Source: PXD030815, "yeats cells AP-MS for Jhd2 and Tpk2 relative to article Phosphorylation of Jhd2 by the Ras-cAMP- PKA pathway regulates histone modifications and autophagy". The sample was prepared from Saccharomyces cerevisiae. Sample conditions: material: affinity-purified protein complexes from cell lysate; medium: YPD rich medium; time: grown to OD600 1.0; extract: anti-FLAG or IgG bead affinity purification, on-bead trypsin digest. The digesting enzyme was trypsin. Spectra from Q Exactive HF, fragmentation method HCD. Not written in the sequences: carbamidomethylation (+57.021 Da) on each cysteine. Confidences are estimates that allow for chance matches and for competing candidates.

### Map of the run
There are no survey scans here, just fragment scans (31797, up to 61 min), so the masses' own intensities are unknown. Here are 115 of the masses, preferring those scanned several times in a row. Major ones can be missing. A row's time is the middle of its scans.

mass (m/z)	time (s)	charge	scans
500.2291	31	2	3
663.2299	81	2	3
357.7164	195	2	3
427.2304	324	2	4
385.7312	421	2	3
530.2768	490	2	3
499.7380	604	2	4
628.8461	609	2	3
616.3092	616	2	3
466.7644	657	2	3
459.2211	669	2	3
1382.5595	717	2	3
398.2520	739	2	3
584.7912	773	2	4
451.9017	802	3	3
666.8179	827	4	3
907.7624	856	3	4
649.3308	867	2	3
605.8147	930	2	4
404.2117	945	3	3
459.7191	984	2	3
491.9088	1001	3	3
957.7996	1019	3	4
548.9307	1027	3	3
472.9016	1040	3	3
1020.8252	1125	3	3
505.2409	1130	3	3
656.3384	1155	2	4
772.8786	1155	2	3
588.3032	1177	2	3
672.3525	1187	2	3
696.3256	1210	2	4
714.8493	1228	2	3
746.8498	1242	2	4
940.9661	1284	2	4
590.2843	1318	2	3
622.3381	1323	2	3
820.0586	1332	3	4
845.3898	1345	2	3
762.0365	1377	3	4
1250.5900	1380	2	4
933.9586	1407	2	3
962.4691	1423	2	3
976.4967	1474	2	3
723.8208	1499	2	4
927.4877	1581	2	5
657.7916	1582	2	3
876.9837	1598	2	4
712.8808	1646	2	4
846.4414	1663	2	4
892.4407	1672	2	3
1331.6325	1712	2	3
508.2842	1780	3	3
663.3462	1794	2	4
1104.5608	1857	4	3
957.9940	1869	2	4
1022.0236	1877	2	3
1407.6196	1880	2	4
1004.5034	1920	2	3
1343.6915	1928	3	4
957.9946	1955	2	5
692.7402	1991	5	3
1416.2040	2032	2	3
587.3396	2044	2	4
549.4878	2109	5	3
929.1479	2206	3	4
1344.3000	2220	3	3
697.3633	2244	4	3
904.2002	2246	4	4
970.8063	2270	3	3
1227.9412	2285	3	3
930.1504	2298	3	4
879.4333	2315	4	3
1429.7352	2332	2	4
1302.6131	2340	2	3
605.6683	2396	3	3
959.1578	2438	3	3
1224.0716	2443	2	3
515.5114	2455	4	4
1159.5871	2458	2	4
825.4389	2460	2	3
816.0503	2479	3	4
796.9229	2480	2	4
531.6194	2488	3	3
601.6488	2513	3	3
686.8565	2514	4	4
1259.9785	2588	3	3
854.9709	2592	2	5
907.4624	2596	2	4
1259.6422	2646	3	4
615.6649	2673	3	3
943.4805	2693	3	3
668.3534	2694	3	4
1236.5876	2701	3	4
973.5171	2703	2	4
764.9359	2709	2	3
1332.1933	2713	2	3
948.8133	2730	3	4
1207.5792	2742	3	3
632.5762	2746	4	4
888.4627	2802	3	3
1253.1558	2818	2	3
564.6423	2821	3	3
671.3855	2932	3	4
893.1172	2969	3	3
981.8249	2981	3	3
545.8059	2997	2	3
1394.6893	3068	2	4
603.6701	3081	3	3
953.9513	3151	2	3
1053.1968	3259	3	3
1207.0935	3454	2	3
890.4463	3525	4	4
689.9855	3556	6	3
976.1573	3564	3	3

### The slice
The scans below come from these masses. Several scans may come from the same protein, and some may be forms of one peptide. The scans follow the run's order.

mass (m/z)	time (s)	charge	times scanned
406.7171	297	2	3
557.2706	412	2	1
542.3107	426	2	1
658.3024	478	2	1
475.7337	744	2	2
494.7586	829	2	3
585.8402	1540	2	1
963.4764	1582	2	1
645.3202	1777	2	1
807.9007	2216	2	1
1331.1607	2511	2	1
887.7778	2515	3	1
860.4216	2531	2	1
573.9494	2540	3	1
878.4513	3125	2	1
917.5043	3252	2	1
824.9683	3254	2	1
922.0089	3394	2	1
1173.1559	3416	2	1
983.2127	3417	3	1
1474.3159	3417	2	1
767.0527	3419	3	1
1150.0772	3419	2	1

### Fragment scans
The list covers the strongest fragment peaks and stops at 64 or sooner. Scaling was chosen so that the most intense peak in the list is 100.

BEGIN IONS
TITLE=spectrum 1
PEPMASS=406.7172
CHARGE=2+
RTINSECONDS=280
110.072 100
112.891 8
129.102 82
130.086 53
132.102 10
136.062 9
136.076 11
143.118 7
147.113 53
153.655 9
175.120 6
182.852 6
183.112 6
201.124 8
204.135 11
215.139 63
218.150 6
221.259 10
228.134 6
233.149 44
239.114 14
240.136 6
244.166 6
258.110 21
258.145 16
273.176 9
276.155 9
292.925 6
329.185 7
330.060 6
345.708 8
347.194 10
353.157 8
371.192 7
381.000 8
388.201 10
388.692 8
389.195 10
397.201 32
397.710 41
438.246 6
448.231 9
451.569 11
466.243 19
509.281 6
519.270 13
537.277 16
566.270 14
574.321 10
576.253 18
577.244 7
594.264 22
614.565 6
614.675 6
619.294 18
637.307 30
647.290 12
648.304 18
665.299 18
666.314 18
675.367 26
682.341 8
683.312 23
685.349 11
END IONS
Peak identities:
110.072	immonium H
129.102	y_1-H2O
147.113	y_1
130.086	y_1-NH3
397.710	precursor-H2O++
675.367	y_6
466.243	b_4
648.304	b_6-H2O
666.314	b_6
258.145	y_2-H2O
537.277	b_5
239.114	b_2
519.270	b_5-H2O
347.194	y_3
574.321	y_5
448.231	b_4-H2O
276.155	y_2
353.157	b_3
329.185	y_3-H2O
228.134	internal NL
509.281	a_5
438.246	a_4
ID: HTNLAEK
Confidence: 99%
Protein: Acetyl-CoA hydrolase (ACH1, P32316)

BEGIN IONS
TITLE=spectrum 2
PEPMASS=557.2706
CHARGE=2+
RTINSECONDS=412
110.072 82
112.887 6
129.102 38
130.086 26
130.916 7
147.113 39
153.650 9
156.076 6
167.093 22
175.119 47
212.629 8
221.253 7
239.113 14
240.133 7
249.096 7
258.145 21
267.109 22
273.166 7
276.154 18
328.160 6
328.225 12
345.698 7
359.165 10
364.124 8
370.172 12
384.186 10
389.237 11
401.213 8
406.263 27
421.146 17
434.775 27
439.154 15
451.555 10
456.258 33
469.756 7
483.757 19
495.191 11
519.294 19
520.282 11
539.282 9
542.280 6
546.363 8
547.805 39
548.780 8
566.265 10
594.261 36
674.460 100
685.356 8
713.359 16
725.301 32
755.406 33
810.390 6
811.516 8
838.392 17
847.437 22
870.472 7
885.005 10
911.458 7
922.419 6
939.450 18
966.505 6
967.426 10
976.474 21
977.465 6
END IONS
Peak identities:
110.072	immonium H
147.113	y_1
129.102	y_1-H2O
594.261	b_5
725.301	b_6
130.086	y_1-NH3
267.109	b_2
847.437	y_7
258.145	y_2-H2O
976.474	y_8
276.154	y_2
838.392	b_7
239.113	a_2
389.237	y_3
495.191	b_4
520.282	y_4
566.265	a_5
967.426	b_8
364.124	b_3-NH3
249.096	b_2-H2O
328.160	internal NNV
810.390	a_7
ID: HENNVMLEK
Confidence: 99%
Protein: 26S proteasome regulatory subunit 6A (RPT5, P33297)

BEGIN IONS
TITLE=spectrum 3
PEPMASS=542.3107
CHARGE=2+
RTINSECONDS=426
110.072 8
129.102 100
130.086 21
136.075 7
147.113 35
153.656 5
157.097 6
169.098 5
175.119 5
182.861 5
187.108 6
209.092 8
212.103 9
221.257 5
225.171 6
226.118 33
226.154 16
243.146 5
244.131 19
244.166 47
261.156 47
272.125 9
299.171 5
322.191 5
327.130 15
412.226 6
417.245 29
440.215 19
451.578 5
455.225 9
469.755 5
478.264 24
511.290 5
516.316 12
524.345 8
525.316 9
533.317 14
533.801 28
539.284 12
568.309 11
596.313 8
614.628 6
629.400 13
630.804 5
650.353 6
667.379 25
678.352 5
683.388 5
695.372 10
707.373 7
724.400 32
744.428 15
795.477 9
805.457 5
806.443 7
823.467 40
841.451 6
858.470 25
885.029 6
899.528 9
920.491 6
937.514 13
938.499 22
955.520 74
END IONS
Peak identities:
129.102	y_1-H2O
955.520	y_9
261.156	y_2
823.467	b_8
147.113	y_1
724.400	b_7
417.245	y_4
533.801	precursor-NH3++
667.379	b_6
858.470	y_8
478.264	y_9++
938.499	y_9-NH3
130.086	y_1-NH3
244.131	y_2-NH3
440.215	internal PNDL
226.154	b_2
327.130	internal PND
744.428	y_7
937.514	b_9
629.400	y_6
516.316	y_5
539.284	internal PNDLV
568.309	b_5
212.103	internal PN
455.225	b_4
795.477	a_8
806.443	b_8-NH3
707.373	b_7-NH3
157.097	internal VG
920.491	b_9-NH3
650.353	b_6-NH3
469.755	y_9-NH3++
805.457	b_8-H2O
243.146	y_2-H2O
322.191	b_3-H2O
ID: KPNDLVGVNK
Confidence: 99%
Protein: 26S proteasome regulatory subunit 6A (RPT5, P33297)

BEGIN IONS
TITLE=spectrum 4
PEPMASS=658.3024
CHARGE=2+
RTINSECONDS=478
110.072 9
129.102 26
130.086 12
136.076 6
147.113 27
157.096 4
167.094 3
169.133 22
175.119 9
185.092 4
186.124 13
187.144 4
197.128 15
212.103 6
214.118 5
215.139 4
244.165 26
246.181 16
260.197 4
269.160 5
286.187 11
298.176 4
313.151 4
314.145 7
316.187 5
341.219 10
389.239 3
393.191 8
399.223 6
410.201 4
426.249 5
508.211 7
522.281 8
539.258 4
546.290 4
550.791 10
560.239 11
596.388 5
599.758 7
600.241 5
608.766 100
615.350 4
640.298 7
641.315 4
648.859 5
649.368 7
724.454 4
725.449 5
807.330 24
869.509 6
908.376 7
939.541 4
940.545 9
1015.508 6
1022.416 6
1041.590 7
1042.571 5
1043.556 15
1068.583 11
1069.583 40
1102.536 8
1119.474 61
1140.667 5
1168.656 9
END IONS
Peak identities:
608.766	y_11++
1119.474	y_10
807.330	y_7
169.133	a_2
197.128	b_2
560.239	y_10++
175.119	y_1
393.191	y_3
908.376	y_8
599.758	y_11-H2O++
1022.416	y_9
313.151	internal PNT
410.201	internal PPNT
ID: VPPNTPSDDMSR
Confidence: 99%
Protein: Acetyl-CoA hydrolase (ACH1, P32316)

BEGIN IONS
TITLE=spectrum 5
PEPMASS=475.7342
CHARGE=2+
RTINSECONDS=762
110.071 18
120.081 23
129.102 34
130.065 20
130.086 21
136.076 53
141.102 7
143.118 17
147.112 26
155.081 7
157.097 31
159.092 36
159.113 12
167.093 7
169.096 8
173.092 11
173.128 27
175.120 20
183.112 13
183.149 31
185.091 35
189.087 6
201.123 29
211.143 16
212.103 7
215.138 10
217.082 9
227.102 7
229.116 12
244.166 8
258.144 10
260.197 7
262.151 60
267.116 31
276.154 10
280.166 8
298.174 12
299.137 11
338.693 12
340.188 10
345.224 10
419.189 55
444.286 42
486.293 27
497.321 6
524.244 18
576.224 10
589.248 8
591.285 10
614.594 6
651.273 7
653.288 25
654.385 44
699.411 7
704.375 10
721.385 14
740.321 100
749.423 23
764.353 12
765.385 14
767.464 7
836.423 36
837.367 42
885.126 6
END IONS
Peak identities:
740.321	y_6
262.151	y_2
419.189	y_7++
837.367	y_7
183.149	a_2
653.288	y_5
120.081	immonium F
175.120	y_1
524.244	y_4
211.143	b_2
298.174	b_3
576.224	internal PSEFD
280.166	b_3-H2O
ID: LPSEFDSR
Confidence: 99%
Protein: 26S proteasome regulatory subunit 6A (RPT5, P33297)

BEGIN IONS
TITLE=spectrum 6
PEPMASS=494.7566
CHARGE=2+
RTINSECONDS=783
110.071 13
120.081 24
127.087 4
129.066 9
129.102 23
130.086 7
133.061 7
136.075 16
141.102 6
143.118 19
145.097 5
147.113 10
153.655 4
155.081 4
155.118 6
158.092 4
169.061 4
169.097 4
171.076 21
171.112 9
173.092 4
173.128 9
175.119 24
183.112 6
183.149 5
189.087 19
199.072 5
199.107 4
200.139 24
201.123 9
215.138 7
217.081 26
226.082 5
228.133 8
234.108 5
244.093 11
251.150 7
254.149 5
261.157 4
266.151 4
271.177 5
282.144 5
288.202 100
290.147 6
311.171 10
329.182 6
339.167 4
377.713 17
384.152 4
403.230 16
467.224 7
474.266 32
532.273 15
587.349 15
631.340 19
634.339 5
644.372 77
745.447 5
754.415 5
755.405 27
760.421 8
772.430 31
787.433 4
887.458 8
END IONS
Peak identities:
288.202	y_2
644.372	y_6
474.266	y_4
772.430	y_7
755.405	y_7-NH3
217.081	b_2
175.119	y_1
143.118	internal GL-CO
189.087	a_2
377.713	y_7-H2O++
403.230	y_3
587.349	y_5
244.093	internal DQ
171.112	internal GL
887.458	y_8
754.415	y_7-H2O
271.177	y_2-NH3
199.072	b_2-H2O
384.152	b_4-H2O
158.092	y_1-NH3
ID: TDQGLADLR
Confidence: 99%
Protein: Acetyl-CoA hydrolase (ACH1, P32316)

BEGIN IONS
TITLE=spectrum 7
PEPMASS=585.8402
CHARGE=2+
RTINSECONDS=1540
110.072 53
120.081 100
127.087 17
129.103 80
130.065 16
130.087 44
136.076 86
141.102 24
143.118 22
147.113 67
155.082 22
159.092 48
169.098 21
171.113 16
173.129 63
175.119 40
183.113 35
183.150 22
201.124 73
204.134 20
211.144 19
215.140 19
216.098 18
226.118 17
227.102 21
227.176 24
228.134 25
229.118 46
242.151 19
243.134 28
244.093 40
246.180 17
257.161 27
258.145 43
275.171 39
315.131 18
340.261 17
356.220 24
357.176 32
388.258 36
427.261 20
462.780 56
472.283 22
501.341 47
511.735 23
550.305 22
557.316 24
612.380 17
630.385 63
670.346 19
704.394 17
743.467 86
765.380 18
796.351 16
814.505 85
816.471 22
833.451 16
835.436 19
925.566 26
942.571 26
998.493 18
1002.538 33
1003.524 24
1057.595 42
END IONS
Peak identities:
743.467	y_6
814.505	y_7
129.103	y_1-H2O
201.124	a_2
147.113	y_1
630.385	y_5
462.780	y_8-H2O++
501.341	y_4
229.118	b_2
130.087	y_1-NH3
258.145	y_2-NH3
1057.595	y_9
275.171	y_2
388.258	y_3
357.176	b_3
257.161	y_2-H2O
942.571	y_8
356.220	internal LEL
670.346	b_6
315.131	internal DQA
612.380	y_5-H2O
ID: LDQALELIQK
Confidence: 99%
Protein: T-complex protein 1 subunit epsilon (CCT5, P40413)

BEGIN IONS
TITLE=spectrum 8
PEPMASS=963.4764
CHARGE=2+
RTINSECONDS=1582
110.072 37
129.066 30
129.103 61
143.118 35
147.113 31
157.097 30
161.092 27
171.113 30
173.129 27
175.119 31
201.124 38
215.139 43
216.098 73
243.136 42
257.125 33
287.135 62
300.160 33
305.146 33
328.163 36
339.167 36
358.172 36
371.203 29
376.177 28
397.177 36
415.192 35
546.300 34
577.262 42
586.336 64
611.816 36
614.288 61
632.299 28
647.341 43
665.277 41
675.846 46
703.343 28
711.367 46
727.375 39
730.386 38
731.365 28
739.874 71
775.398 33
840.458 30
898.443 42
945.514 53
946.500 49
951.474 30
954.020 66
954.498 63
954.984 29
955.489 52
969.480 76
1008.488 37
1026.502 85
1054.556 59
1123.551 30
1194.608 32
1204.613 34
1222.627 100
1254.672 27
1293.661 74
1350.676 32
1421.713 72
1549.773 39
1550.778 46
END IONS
Peak identities:
614.288	y_6
129.103	y_1-H2O
1054.556	y_10
955.489	y_9
727.375	y_7
110.072	immonium H
147.113	y_1
840.458	y_8
157.097	a_2
371.203	y_3
1254.672	y_12
ID: SPQENDTVVDILGDAHSK selected as M+1
Confidence: 85%
Protein: ADP-ribosylation factor-binding protein GGA1 (GGA1, Q06336)

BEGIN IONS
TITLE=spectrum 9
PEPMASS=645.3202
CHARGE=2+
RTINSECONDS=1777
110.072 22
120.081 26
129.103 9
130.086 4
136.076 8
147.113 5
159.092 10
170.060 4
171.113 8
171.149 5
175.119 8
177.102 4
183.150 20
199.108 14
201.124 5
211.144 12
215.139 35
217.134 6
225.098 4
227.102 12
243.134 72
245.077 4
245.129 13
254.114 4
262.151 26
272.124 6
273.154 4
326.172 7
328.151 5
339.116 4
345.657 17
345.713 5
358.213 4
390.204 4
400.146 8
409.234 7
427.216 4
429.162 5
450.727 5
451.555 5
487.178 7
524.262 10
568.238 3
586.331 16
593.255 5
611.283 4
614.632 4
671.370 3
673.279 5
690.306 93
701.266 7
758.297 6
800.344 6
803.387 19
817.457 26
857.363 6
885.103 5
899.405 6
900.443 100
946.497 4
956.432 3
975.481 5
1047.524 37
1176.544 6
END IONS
Peak identities:
900.443	y_8
690.306	y_6
243.134	b_2
1047.524	y_9
215.139	a_2
262.151	y_2
120.081	immonium F
183.150	internal PL-CO
803.387	y_7
345.657	y_6++
245.129	y_2-NH3
211.144	internal PL
524.262	y_9++
175.119	y_1
1176.544	y_10
450.727	y_8++
673.279	y_6-NH3
593.255	y_5
429.162	internal PSED
245.077	internal ED
390.204	b_3
427.216	internal LPSE
358.213	internal FPL
ID: IEFPLPSEDSR
Confidence: 99%
Protein: 26S proteasome regulatory subunit 6A (RPT5, P33297)

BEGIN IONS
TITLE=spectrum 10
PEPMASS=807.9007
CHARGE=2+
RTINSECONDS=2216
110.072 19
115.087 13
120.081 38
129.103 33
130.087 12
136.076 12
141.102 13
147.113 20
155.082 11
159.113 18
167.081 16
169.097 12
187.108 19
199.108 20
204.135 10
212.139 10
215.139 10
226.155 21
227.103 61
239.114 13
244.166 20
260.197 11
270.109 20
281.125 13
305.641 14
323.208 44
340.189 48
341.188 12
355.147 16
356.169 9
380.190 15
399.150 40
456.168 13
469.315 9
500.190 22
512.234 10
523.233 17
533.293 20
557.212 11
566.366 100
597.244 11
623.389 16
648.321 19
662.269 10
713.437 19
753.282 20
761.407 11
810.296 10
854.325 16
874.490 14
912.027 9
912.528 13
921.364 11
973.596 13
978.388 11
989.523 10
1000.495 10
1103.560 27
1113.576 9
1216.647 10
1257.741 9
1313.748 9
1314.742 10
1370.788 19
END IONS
Peak identities:
399.150	b_4
129.103	y_1-H2O
1103.560	y_10
147.113	y_1
270.109	b_3
533.293	y_5
648.321	y_6
874.490	y_8
130.087	y_1-NH3
761.407	y_7
155.082	b_2
260.197	y_2
1216.647	y_11
512.234	b_5
989.523	y_9
ID: PGDEINDLIDSGEIK
Confidence: 90%
Protein: Translation machinery-associated protein 10 (TMA10, Q06177)

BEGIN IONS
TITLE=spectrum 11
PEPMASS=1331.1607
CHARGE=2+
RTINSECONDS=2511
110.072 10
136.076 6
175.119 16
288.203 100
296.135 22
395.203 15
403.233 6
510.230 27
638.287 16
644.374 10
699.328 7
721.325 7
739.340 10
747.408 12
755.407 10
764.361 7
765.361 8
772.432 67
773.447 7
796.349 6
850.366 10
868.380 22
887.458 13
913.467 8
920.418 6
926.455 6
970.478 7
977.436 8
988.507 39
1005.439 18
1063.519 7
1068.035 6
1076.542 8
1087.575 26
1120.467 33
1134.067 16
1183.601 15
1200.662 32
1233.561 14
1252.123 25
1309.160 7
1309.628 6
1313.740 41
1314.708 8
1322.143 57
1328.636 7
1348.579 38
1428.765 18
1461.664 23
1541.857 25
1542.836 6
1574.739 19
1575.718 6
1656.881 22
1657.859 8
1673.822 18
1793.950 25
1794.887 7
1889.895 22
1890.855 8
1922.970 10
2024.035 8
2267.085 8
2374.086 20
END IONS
Relative to scan 6, the neutral mass is about 1672.81 Da heavier. Shared peaks include scan 6's y_1, y_2, y_3, y_6, y_7 and y_8. Shifted by that mass: scan 6's b_2 to 1889.895 (b_17 here).
Peak identities:
288.203	y_2
772.432	y_7
1322.143	precursor-H2O++
1313.740	y_12
988.507	y_9
1348.579	b_12
1120.467	b_10
1200.662	y_11
510.230	b_5
1087.575	y_10
1793.950	y_16
1252.123	y_22++
1541.857	y_14
1461.664	b_13
868.380	b_8
1656.881	y_15
1889.895	b_17
296.135	b_3
2374.086	b_22
1574.739	b_14
1005.439	b_9
1673.822	b_15
1428.765	y_13
175.119	y_1
638.287	b_6
1134.067	y_20++
1183.601	y_21++
395.203	b_4
1233.561	b_11
887.458	y_8
644.374	y_6
1922.970	y_17
739.340	b_7
755.407	y_7-NH3
110.072	immonium H
850.366	b_8-H2O
2024.035	y_18
1076.542	y_19++
2267.085	y_20
721.325	b_7-H2O
1068.035	y_19-NH3++
403.233	y_3
ID: ASHVDQTEHDLDILVTDQGLADLR
Confidence: 99%
Protein: Acetyl-CoA hydrolase (ACH1, P32316)

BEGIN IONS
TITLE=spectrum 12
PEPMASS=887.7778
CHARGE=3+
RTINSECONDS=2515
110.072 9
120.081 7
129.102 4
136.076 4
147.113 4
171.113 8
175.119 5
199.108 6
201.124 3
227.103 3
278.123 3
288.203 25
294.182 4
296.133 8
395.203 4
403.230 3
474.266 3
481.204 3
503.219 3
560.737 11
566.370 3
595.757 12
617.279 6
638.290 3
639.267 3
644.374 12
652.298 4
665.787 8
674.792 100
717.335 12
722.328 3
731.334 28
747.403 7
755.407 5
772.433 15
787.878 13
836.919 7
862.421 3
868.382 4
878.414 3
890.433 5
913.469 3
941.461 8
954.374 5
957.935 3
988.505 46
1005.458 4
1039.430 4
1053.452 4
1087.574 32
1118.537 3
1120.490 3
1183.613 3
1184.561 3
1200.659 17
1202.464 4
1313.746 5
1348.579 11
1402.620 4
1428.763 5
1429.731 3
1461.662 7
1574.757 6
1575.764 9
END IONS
Same neutral mass as scan 11, in a different charge state and at about the same time. Shared peaks include that scan's y_3, y_6, y_7, y_9, y_10, y_11, y_12 and y_13.
Peak identities:
674.792	b_12++
988.505	y_9
1087.574	y_10
731.334	b_13++
288.203	y_2
1200.659	y_11
772.433	y_7
787.878	b_14++
644.374	y_6
560.737	b_10++
1348.579	b_12
1575.764	b_14 isotope
110.072	immonium H
296.133	b_3
665.787	b_12-H2O++
171.113	internal GL
1461.662	b_13
1574.757	b_14
617.279	b_11++
755.407	y_7-NH3
1428.763	y_13
1313.746	y_12
175.119	y_1
395.203	b_4
294.182	y_5++
868.382	b_8
474.266	y_4
638.290	b_6
403.230	y_3
201.124	internal VT
722.328	b_13-H2O++
278.123	b_3-H2O
503.219	b_9++
481.204	internal HDLD
ID: ASHVDQTEHDLDILVTDQGLADLR
Confidence: 99%
Protein: Acetyl-CoA hydrolase (ACH1, P32316)

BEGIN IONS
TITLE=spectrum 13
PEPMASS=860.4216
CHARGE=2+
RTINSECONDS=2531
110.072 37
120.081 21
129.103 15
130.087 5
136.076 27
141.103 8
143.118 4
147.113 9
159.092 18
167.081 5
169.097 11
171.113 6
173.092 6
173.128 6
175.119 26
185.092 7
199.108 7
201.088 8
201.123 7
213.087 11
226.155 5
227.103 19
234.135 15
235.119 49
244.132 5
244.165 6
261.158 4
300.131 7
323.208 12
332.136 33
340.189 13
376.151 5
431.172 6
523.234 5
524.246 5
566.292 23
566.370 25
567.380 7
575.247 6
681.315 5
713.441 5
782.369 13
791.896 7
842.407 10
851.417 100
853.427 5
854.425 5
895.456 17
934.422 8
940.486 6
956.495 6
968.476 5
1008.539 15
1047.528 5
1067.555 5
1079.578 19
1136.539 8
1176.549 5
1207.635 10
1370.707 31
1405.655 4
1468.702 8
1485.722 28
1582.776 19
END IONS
Peak identities:
851.417	precursor-H2O++
235.119	b_2
110.072	immonium H
332.136	b_3-H2O
1370.707	y_11
1485.722	y_12
136.076	immonium Y
175.119	y_1
566.292	y_4
1582.776	y_13
1079.578	y_9
895.456	y_7
1008.539	y_8
782.369	y_6
213.087	internal PD
1207.635	y_10
1136.539	b_10-H2O
1468.702	y_12-NH3
185.092	internal PD-CO
791.896	y_13++
575.247	internal PDYQA
376.151	internal PDY
681.315	y_5
ID: HPDYQALLTDYLDR
Confidence: 99%
Protein: Acetyl-CoA hydrolase (ACH1, P32316)

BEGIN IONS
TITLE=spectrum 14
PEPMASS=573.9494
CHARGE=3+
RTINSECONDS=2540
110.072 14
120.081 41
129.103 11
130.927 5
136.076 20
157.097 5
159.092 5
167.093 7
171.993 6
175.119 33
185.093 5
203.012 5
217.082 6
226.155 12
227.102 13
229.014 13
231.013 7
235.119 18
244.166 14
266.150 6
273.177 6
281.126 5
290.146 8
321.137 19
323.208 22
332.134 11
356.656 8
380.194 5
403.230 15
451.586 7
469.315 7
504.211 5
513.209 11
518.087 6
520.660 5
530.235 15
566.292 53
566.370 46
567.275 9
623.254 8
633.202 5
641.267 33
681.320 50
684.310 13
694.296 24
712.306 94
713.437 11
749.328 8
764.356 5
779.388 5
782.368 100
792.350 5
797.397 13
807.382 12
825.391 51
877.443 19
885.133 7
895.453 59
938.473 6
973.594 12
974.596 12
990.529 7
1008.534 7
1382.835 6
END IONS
Same neutral mass as scan 13, at another charge and at about the same time. Shared peaks include scan 13's b_2, y_1, y_4, y_5, y_6, y_7 and y_8.
Peak identities:
782.368	y_6
712.306	b_6
895.453	y_7
566.292	y_4
825.391	b_7
681.320	y_5
641.267	b_5
175.119	y_1
694.296	b_6-H2O
136.076	immonium Y
877.443	y_7-H2O
321.137	b_5++
235.119	b_2
403.230	y_3
110.072	immonium H
684.310	a_6
797.397	a_7
807.382	b_7-H2O
513.209	b_4
332.134	b_3-H2O
356.656	b_6++
290.146	y_2
623.254	b_5-H2O
990.529	y_8-H2O
1008.534	y_8
938.473	b_8
217.082	internal TD
504.211	internal PDYQ
764.356	y_6-H2O
ID: HPDYQALLTDYLDR
Confidence: 99%
Protein: Acetyl-CoA hydrolase (ACH1, P32316)

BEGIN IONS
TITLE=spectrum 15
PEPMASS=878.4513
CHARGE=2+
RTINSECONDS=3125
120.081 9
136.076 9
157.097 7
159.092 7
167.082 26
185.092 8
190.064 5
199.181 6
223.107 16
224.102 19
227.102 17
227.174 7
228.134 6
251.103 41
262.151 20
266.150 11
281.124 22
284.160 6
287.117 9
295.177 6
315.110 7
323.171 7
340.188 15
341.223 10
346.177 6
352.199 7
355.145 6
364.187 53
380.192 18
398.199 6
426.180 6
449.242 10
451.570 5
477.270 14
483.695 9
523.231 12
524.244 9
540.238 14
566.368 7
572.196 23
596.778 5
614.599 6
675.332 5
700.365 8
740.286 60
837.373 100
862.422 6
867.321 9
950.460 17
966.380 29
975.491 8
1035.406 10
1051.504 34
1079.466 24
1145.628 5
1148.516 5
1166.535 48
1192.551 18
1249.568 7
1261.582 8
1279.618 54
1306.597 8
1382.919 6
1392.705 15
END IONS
Against scan 5, the neutral mass is about 805.43 Da heavier. Shared peaks include that scan's y_2, y_4 and y_7.
Peak identities:
837.373	y_7
1279.618	y_11
364.187	b_3
1166.535	y_10
251.103	b_2
1051.504	y_9
167.082	internal PS-H2O
262.151	y_2
950.460	y_8
223.107	a_2
1392.705	y_12
477.270	b_4
136.076	immonium Y
120.081	immonium F
524.244	y_4
185.092	internal PS
157.097	internal PS-CO
227.174	internal LI
199.181	internal LI-CO
346.177	b_3-H2O
1148.516	y_10-H2O
ID: SYLILDTLPSEFDSR
Confidence: 90%
Protein: 26S proteasome regulatory subunit 6A (RPT5, P33297)

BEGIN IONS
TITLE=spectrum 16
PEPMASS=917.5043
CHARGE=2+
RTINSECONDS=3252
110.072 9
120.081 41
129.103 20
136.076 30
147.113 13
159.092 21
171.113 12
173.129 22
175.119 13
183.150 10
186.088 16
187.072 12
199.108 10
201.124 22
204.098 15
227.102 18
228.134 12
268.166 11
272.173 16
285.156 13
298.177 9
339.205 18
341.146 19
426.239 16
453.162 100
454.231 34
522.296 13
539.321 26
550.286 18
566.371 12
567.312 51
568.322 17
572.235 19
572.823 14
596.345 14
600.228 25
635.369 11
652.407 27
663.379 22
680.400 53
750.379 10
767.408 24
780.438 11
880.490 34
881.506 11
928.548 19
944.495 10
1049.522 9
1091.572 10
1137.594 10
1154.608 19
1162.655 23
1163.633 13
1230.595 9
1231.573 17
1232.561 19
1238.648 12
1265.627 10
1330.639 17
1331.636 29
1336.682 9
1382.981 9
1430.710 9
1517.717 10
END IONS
Peak identities:
680.400	b_6
567.312	b_5
454.231	b_4
652.407	a_6
539.321	a_5
1162.655	b_11
663.379	b_6-NH3
1154.608	y_12
341.146	internal PEN
339.205	internal PLQ
550.286	b_5-NH3
186.088	y_2-H2O
426.239	a_4
204.098	y_2
596.345	internal PLQSGI
285.156	internal IGN
187.072	y_2-NH3
228.134	internal GIG
1137.594	y_12-NH3
183.150	a_2
944.495	y_10
ID: LPENLLPLQSGIGNIANA
Confidence: 90%
Protein: Acetyl-CoA hydrolase (ACH1, P32316)

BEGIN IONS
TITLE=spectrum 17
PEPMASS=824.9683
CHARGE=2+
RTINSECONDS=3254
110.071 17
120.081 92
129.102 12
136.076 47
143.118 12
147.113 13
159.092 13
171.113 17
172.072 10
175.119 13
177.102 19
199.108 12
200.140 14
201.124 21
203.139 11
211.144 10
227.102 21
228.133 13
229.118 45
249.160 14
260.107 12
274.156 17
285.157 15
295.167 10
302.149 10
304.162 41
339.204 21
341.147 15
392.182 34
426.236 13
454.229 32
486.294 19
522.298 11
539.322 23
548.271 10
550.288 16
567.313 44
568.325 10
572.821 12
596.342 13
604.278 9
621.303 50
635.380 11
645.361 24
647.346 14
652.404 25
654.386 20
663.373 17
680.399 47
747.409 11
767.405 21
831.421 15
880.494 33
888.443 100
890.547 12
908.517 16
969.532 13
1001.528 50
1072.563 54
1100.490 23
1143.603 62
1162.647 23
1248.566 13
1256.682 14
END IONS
Relative to scan 16, this peptide measures about 185.07 Da lighter. Recurring here: scan 16's b_4, b_5, b_6 and b_11. Moved by the same mass: scan 16's y_12 to 969.532 (y_10 here).
Peak identities:
680.399	b_6
567.313	b_5
454.229	b_4
652.404	a_6
1162.647	b_11
539.322	a_5
663.373	b_6-NH3
550.288	b_5-NH3
969.532	y_10
426.236	a_4
203.139	y_2
211.144	b_2
ID: LPENLLPLQSGIGNIA
Confidence: 90%
Protein: Acetyl-CoA hydrolase (ACH1, P32316)

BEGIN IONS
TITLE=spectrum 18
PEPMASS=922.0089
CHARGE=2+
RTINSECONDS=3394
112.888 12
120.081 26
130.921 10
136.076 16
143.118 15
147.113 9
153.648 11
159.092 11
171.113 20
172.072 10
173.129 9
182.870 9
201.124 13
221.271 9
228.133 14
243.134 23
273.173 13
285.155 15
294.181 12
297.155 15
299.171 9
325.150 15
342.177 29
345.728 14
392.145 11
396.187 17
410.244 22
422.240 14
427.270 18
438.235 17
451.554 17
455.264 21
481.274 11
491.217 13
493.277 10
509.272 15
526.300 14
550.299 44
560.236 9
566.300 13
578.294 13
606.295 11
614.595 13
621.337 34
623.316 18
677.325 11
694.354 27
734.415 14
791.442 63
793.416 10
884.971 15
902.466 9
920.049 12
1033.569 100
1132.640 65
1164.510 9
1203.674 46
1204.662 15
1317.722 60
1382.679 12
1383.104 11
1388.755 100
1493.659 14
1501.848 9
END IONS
Peak identities:
1033.569	y_10
1388.755	y_14
1132.640	y_11
791.442	y_8
1317.722	y_13
1203.674	y_12
550.299	y_5
621.337	y_6
342.177	b_4
694.354	b_8-NH3
120.081	immonium F
243.134	internal IE
455.264	b_5
171.113	b_2
623.316	b_7-NH3
427.270	a_5
438.235	b_5-NH3
285.155	internal IGN
1204.662	b_13-H2O
325.150	b_4-NH3
509.272	b_6-NH3
143.118	a_2
734.415	y_7
422.240	y_3
228.133	b_3
526.300	b_6
294.181	y_2
793.416	b_9-NH3
172.072	internal GN
493.277	y_4
1501.848	y_15
147.113	y_1
902.466	y_9-H2O
299.171	internal NIA
ID: GIGNIANAVIEGLAGAQFK
Confidence: 99%
Protein: Acetyl-CoA hydrolase (ACH1, P32316)

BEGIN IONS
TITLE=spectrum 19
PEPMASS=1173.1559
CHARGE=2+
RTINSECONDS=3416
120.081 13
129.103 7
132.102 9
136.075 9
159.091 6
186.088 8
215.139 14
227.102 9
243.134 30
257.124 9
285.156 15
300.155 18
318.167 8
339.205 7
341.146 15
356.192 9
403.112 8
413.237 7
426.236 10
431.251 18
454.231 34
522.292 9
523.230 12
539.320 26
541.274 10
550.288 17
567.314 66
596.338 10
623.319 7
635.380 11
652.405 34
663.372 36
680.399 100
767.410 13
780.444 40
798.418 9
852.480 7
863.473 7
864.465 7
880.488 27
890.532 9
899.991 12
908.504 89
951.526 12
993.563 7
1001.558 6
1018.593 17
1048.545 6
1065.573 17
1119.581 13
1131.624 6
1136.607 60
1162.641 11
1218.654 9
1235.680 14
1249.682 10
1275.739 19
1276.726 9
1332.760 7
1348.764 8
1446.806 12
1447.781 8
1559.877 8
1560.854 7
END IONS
Against scan 16, this peptide measures about 511.30 Da heavier. Recurring here: that scan's b_4, b_5, b_6 and b_11.
Peak identities:
680.399	b_6
567.314	b_5
663.372	b_6-NH3
652.405	a_6
454.231	b_4
539.320	a_5
1275.739	b_12
300.155	y_3-H2O
431.251	y_4
1018.593	b_9
550.288	b_5-NH3
341.146	internal PEN
285.156	internal IGN
1446.806	b_14
1162.641	b_11
596.338	internal PLQSGI
426.236	a_4
132.102	y_1
257.124	internal ANA
890.532	b_8
356.192	internal GNIA
1559.877	b_15
318.167	y_3
1332.760	b_13
339.205	internal PLQ
413.237	y_4-H2O
1001.558	b_9-NH3
ID: LPENLLPLQSGIGNIANAVIEGL
Confidence: 98%
Protein: Acetyl-CoA hydrolase (ACH1, P32316)

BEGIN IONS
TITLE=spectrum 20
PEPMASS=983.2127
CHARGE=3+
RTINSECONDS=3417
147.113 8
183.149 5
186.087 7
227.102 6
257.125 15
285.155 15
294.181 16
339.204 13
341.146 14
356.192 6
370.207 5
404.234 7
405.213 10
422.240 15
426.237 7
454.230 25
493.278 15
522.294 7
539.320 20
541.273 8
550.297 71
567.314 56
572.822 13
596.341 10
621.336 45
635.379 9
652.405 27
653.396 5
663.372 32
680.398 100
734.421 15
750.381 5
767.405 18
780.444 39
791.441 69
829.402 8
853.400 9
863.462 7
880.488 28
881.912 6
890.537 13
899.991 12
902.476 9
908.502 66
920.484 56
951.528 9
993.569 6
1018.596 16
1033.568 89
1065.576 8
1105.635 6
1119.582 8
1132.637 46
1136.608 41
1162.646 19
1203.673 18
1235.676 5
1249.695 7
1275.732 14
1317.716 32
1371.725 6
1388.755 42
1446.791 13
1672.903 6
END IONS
Compared with scan 19, this peptide measures about 602.32 Da heavier. Shared peaks include that scan's b_4, b_5, b_6, b_8, b_9, b_11, b_12 and b_14. Moved by the same mass: scan 19's y_1 to 734.421 (y_7 here), y_3 to 920.484 (y_9 here), y_4 to 1033.568 (y_10 here).
Peak identities:
680.398	b_6
1033.568	y_10
550.297	y_5
791.441	y_8
567.314	b_5
920.484	y_9
1132.637	y_11
621.336	y_6
1388.755	y_14
1317.716	y_13
663.372	b_6-NH3
652.405	a_6
454.230	b_4
539.320	a_5
1162.646	b_11
1203.673	y_12
294.181	y_2
1018.596	b_9
734.421	y_7
422.240	y_3
257.125	internal ANA
285.155	internal IGN
493.278	y_4
341.146	internal PEN
1275.732	b_12
890.537	b_8
339.204	internal PLQ
1446.791	b_14
405.213	y_3-NH3
596.341	internal PLQSGI
902.476	y_9-H2O
147.113	y_1
186.087	internal AN
426.237	a_4
356.192	internal GNIA
1371.725	y_14-NH3
1105.635	b_10
227.102	internal PE
1672.903	y_17
183.149	a_2
370.207	internal IANA
ID: LPENLLPLQSGIGNIANAVIEGLAGAQFK
Confidence: 99%
Protein: Acetyl-CoA hydrolase (ACH1, P32316)

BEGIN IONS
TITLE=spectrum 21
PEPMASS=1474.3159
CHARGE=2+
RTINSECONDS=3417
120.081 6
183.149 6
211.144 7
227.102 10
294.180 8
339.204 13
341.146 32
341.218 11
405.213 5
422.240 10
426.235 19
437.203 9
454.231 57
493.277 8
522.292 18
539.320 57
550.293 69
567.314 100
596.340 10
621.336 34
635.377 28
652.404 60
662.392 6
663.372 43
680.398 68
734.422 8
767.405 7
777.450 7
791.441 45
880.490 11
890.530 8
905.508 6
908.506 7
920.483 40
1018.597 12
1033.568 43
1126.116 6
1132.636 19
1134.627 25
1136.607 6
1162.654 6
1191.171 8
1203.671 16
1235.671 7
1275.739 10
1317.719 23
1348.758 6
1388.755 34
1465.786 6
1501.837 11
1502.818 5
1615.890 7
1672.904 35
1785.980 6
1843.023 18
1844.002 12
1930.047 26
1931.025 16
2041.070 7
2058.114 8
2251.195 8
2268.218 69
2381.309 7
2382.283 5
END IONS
Same neutral mass as scan 20, in a different charge state and at about the same time. The peaks in common include that scan's y_8, y_9, y_10, y_11, y_12, y_13, y_14 and y_17.
Peak identities:
567.314	b_5
2268.218	y_23
550.293	y_5
680.398	b_6
652.404	a_6
539.320	a_5
454.231	b_4
791.441	y_8
663.372	b_6-NH3
1033.568	y_10
920.483	y_9
1672.904	y_17
621.336	y_6
1388.755	y_14
341.146	internal PEN
1930.047	y_20
1134.627	y_23++
1317.719	y_13
1132.636	y_11
426.235	a_4
1843.023	y_19
1203.671	y_12
339.204	internal PLQ
1018.597	b_9
341.218	internal NLL
1501.837	y_15
596.340	internal PLQSGI
227.102	internal PE
1275.739	b_12
422.240	y_3
437.203	b_4-NH3
734.422	y_7
2251.195	y_23-NH3
1191.171	y_24++
2058.114	y_21
890.530	b_8
493.277	y_4
294.180	y_2
211.144	b_2
1615.890	y_16
777.450	b_7
2381.309	y_24
2041.070	y_21-NH3
1126.116	y_23-NH3++
120.081	immonium F
1465.786	precursor-NH3++
662.392	b_6-H2O
183.149	a_2
1162.654	b_11
1785.980	y_18
405.213	y_3-NH3
ID: LPENLLPLQSGIGNIANAVIEGLAGAQFK
Confidence: 99%
Protein: Acetyl-CoA hydrolase (ACH1, P32316)

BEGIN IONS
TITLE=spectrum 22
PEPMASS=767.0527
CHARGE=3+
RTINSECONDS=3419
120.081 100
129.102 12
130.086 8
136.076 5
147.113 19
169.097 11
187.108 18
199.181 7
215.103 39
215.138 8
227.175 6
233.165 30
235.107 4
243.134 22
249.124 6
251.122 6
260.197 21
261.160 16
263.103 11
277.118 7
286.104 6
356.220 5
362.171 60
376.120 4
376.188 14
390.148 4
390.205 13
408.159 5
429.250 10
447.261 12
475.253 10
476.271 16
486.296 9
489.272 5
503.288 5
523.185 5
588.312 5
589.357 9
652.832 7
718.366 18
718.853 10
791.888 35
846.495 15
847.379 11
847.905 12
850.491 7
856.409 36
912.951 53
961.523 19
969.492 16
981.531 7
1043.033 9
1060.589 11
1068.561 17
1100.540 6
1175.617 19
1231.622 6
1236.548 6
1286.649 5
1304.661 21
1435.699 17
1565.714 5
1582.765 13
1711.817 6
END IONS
Peak identities:
120.081	immonium F
362.171	b_3
912.951	y_15++
215.103	b_2
856.409	y_14++
791.888	y_13++
233.165	internal FI-CO
243.134	internal IE
1304.661	y_11
260.197	y_2
1175.617	y_10
147.113	y_1
961.523	y_8
187.108	a_2
1435.699	y_12
476.271	y_4
969.492	y_16++
261.160	internal FI
846.495	y_7
376.188	internal DFI
390.205	internal IEF
1582.765	y_13
447.261	a_4
129.102	y_1-H2O
263.103	internal DF
1060.589	y_9
475.253	b_4
589.357	y_5
1043.033	y_17++
130.086	y_1-NH3
215.138	internal IE-CO
199.181	internal II-CO
277.118	internal EF
652.832	y_11++
1711.817	y_14
1100.540	y_18++
249.124	internal EF-CO
227.175	internal II
408.159	internal EFM
523.185	internal FMED
356.220	internal IIE
503.288	internal FIIE
1286.649	y_11-H2O
489.272	internal DFII
588.312	y_10++
235.107	internal DF-CO
376.120	internal MED
390.148	internal EFM-H2O
ID: VDFIIEFMEDVDKEISEIK
Confidence: 99%
Protein: Actin-related protein 2/3 complex subunit 4 (ARC19, P33204)

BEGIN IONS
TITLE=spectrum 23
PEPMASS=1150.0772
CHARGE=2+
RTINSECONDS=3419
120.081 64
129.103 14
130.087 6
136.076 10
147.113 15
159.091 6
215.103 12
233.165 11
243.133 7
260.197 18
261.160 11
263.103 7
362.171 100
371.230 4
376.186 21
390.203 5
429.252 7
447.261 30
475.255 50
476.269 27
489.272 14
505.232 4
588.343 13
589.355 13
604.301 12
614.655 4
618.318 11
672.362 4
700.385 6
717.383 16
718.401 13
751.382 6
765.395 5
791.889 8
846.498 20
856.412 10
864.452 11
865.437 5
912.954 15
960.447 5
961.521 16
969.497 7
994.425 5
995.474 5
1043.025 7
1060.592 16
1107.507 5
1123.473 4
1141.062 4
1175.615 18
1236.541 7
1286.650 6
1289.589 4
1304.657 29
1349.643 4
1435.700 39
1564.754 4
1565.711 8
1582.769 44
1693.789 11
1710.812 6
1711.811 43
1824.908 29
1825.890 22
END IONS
Same neutral mass as scan 22, at another charge and at about the same time. Recurring here: scan 22's y_12, y_13, y_13++, y_14, y_14++, y_15++, y_16++ and y_17++.
Peak identities:
362.171	b_3
120.081	immonium F
475.255	b_4
1582.769	y_13
1711.811	y_14
1435.700	y_12
447.261	a_4
1824.908	y_15
1304.657	y_11
476.269	y_4
376.186	internal DFI
846.498	y_7
260.197	y_2
1175.615	y_10
961.521	y_8
717.383	b_6
1060.592	y_9
147.113	y_1
912.954	y_15++
129.103	y_1-H2O
489.272	internal DFII
588.343	b_5
589.355	y_5
718.401	y_6
215.103	b_2
233.165	internal FI-CO
1693.789	b_14-NH3
864.452	b_7
261.160	internal FI
856.412	y_14++
791.889	y_13++
969.497	y_16++
1043.025	y_17++
243.133	internal IE
263.103	internal DF
700.385	y_6-H2O
130.087	y_1-NH3
1286.650	y_11-H2O
1710.812	b_14
390.203	internal IEF
371.230	y_3-H2O
1141.062	precursor-H2O++
ID: VDFIIEFMEDVDKEISEIK
Confidence: 99%
Protein: Actin-related protein 2/3 complex subunit 4 (ARC19, P33204)

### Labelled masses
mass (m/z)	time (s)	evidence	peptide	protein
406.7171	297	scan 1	HTNLAEK	ACH1
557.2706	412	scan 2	HENNVMLEK	RPT5
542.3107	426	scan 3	KPNDLVGVNK	RPT5
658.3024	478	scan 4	VPPNTPSDDMSR	ACH1
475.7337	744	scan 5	LPSEFDSR	RPT5
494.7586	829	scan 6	TDQGLADLR	ACH1
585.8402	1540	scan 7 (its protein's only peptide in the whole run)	LDQALELIQK	CCT5 (rests on one peptide)
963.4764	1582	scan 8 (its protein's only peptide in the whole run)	SPQENDTVVDILGDAHSK selected as M+1	GGA1 (rests on one peptide)
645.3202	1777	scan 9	IEFPLPSEDSR	RPT5
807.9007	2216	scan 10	PGDEINDLIDSGEIK	TMA10
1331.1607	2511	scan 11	ASHVDQTEHDLDILVTDQGLADLR	ACH1
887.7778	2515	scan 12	ASHVDQTEHDLDILVTDQGLADLR	ACH1
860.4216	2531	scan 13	HPDYQALLTDYLDR	ACH1
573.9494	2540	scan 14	HPDYQALLTDYLDR	ACH1
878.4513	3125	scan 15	SYLILDTLPSEFDSR	RPT5
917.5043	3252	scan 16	LPENLLPLQSGIGNIANA	ACH1
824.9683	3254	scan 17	LPENLLPLQSGIGNIA	ACH1
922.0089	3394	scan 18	GIGNIANAVIEGLAGAQFK	ACH1
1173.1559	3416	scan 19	LPENLLPLQSGIGNIANAVIEGL	ACH1
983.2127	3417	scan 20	LPENLLPLQSGIGNIANAVIEGLAGAQFK	ACH1
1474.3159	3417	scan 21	LPENLLPLQSGIGNIANAVIEGLAGAQFK	ACH1
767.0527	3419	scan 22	VDFIIEFMEDVDKEISEIK	ARC19
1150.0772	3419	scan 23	VDFIIEFMEDVDKEISEIK	ARC19

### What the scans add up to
- Scans 1, 4, 6, 11, 12, 13, 14, 16, 17, 18, 19, 20 and 21: 10 peptides of Acetyl-CoA hydrolase (ACH1, P32316). These scans cover residues 237-248, 267-295, 431-454, 471-484 and 508-514 of its 526 residues.
- Scans 2, 3, 5, 9 and 15: 5 peptides of 26S proteasome regulatory subunit 6A (RPT5, P33297). These scans cover residues 53-61, 141-150, 152-166 and 347-357 of its 434 residues.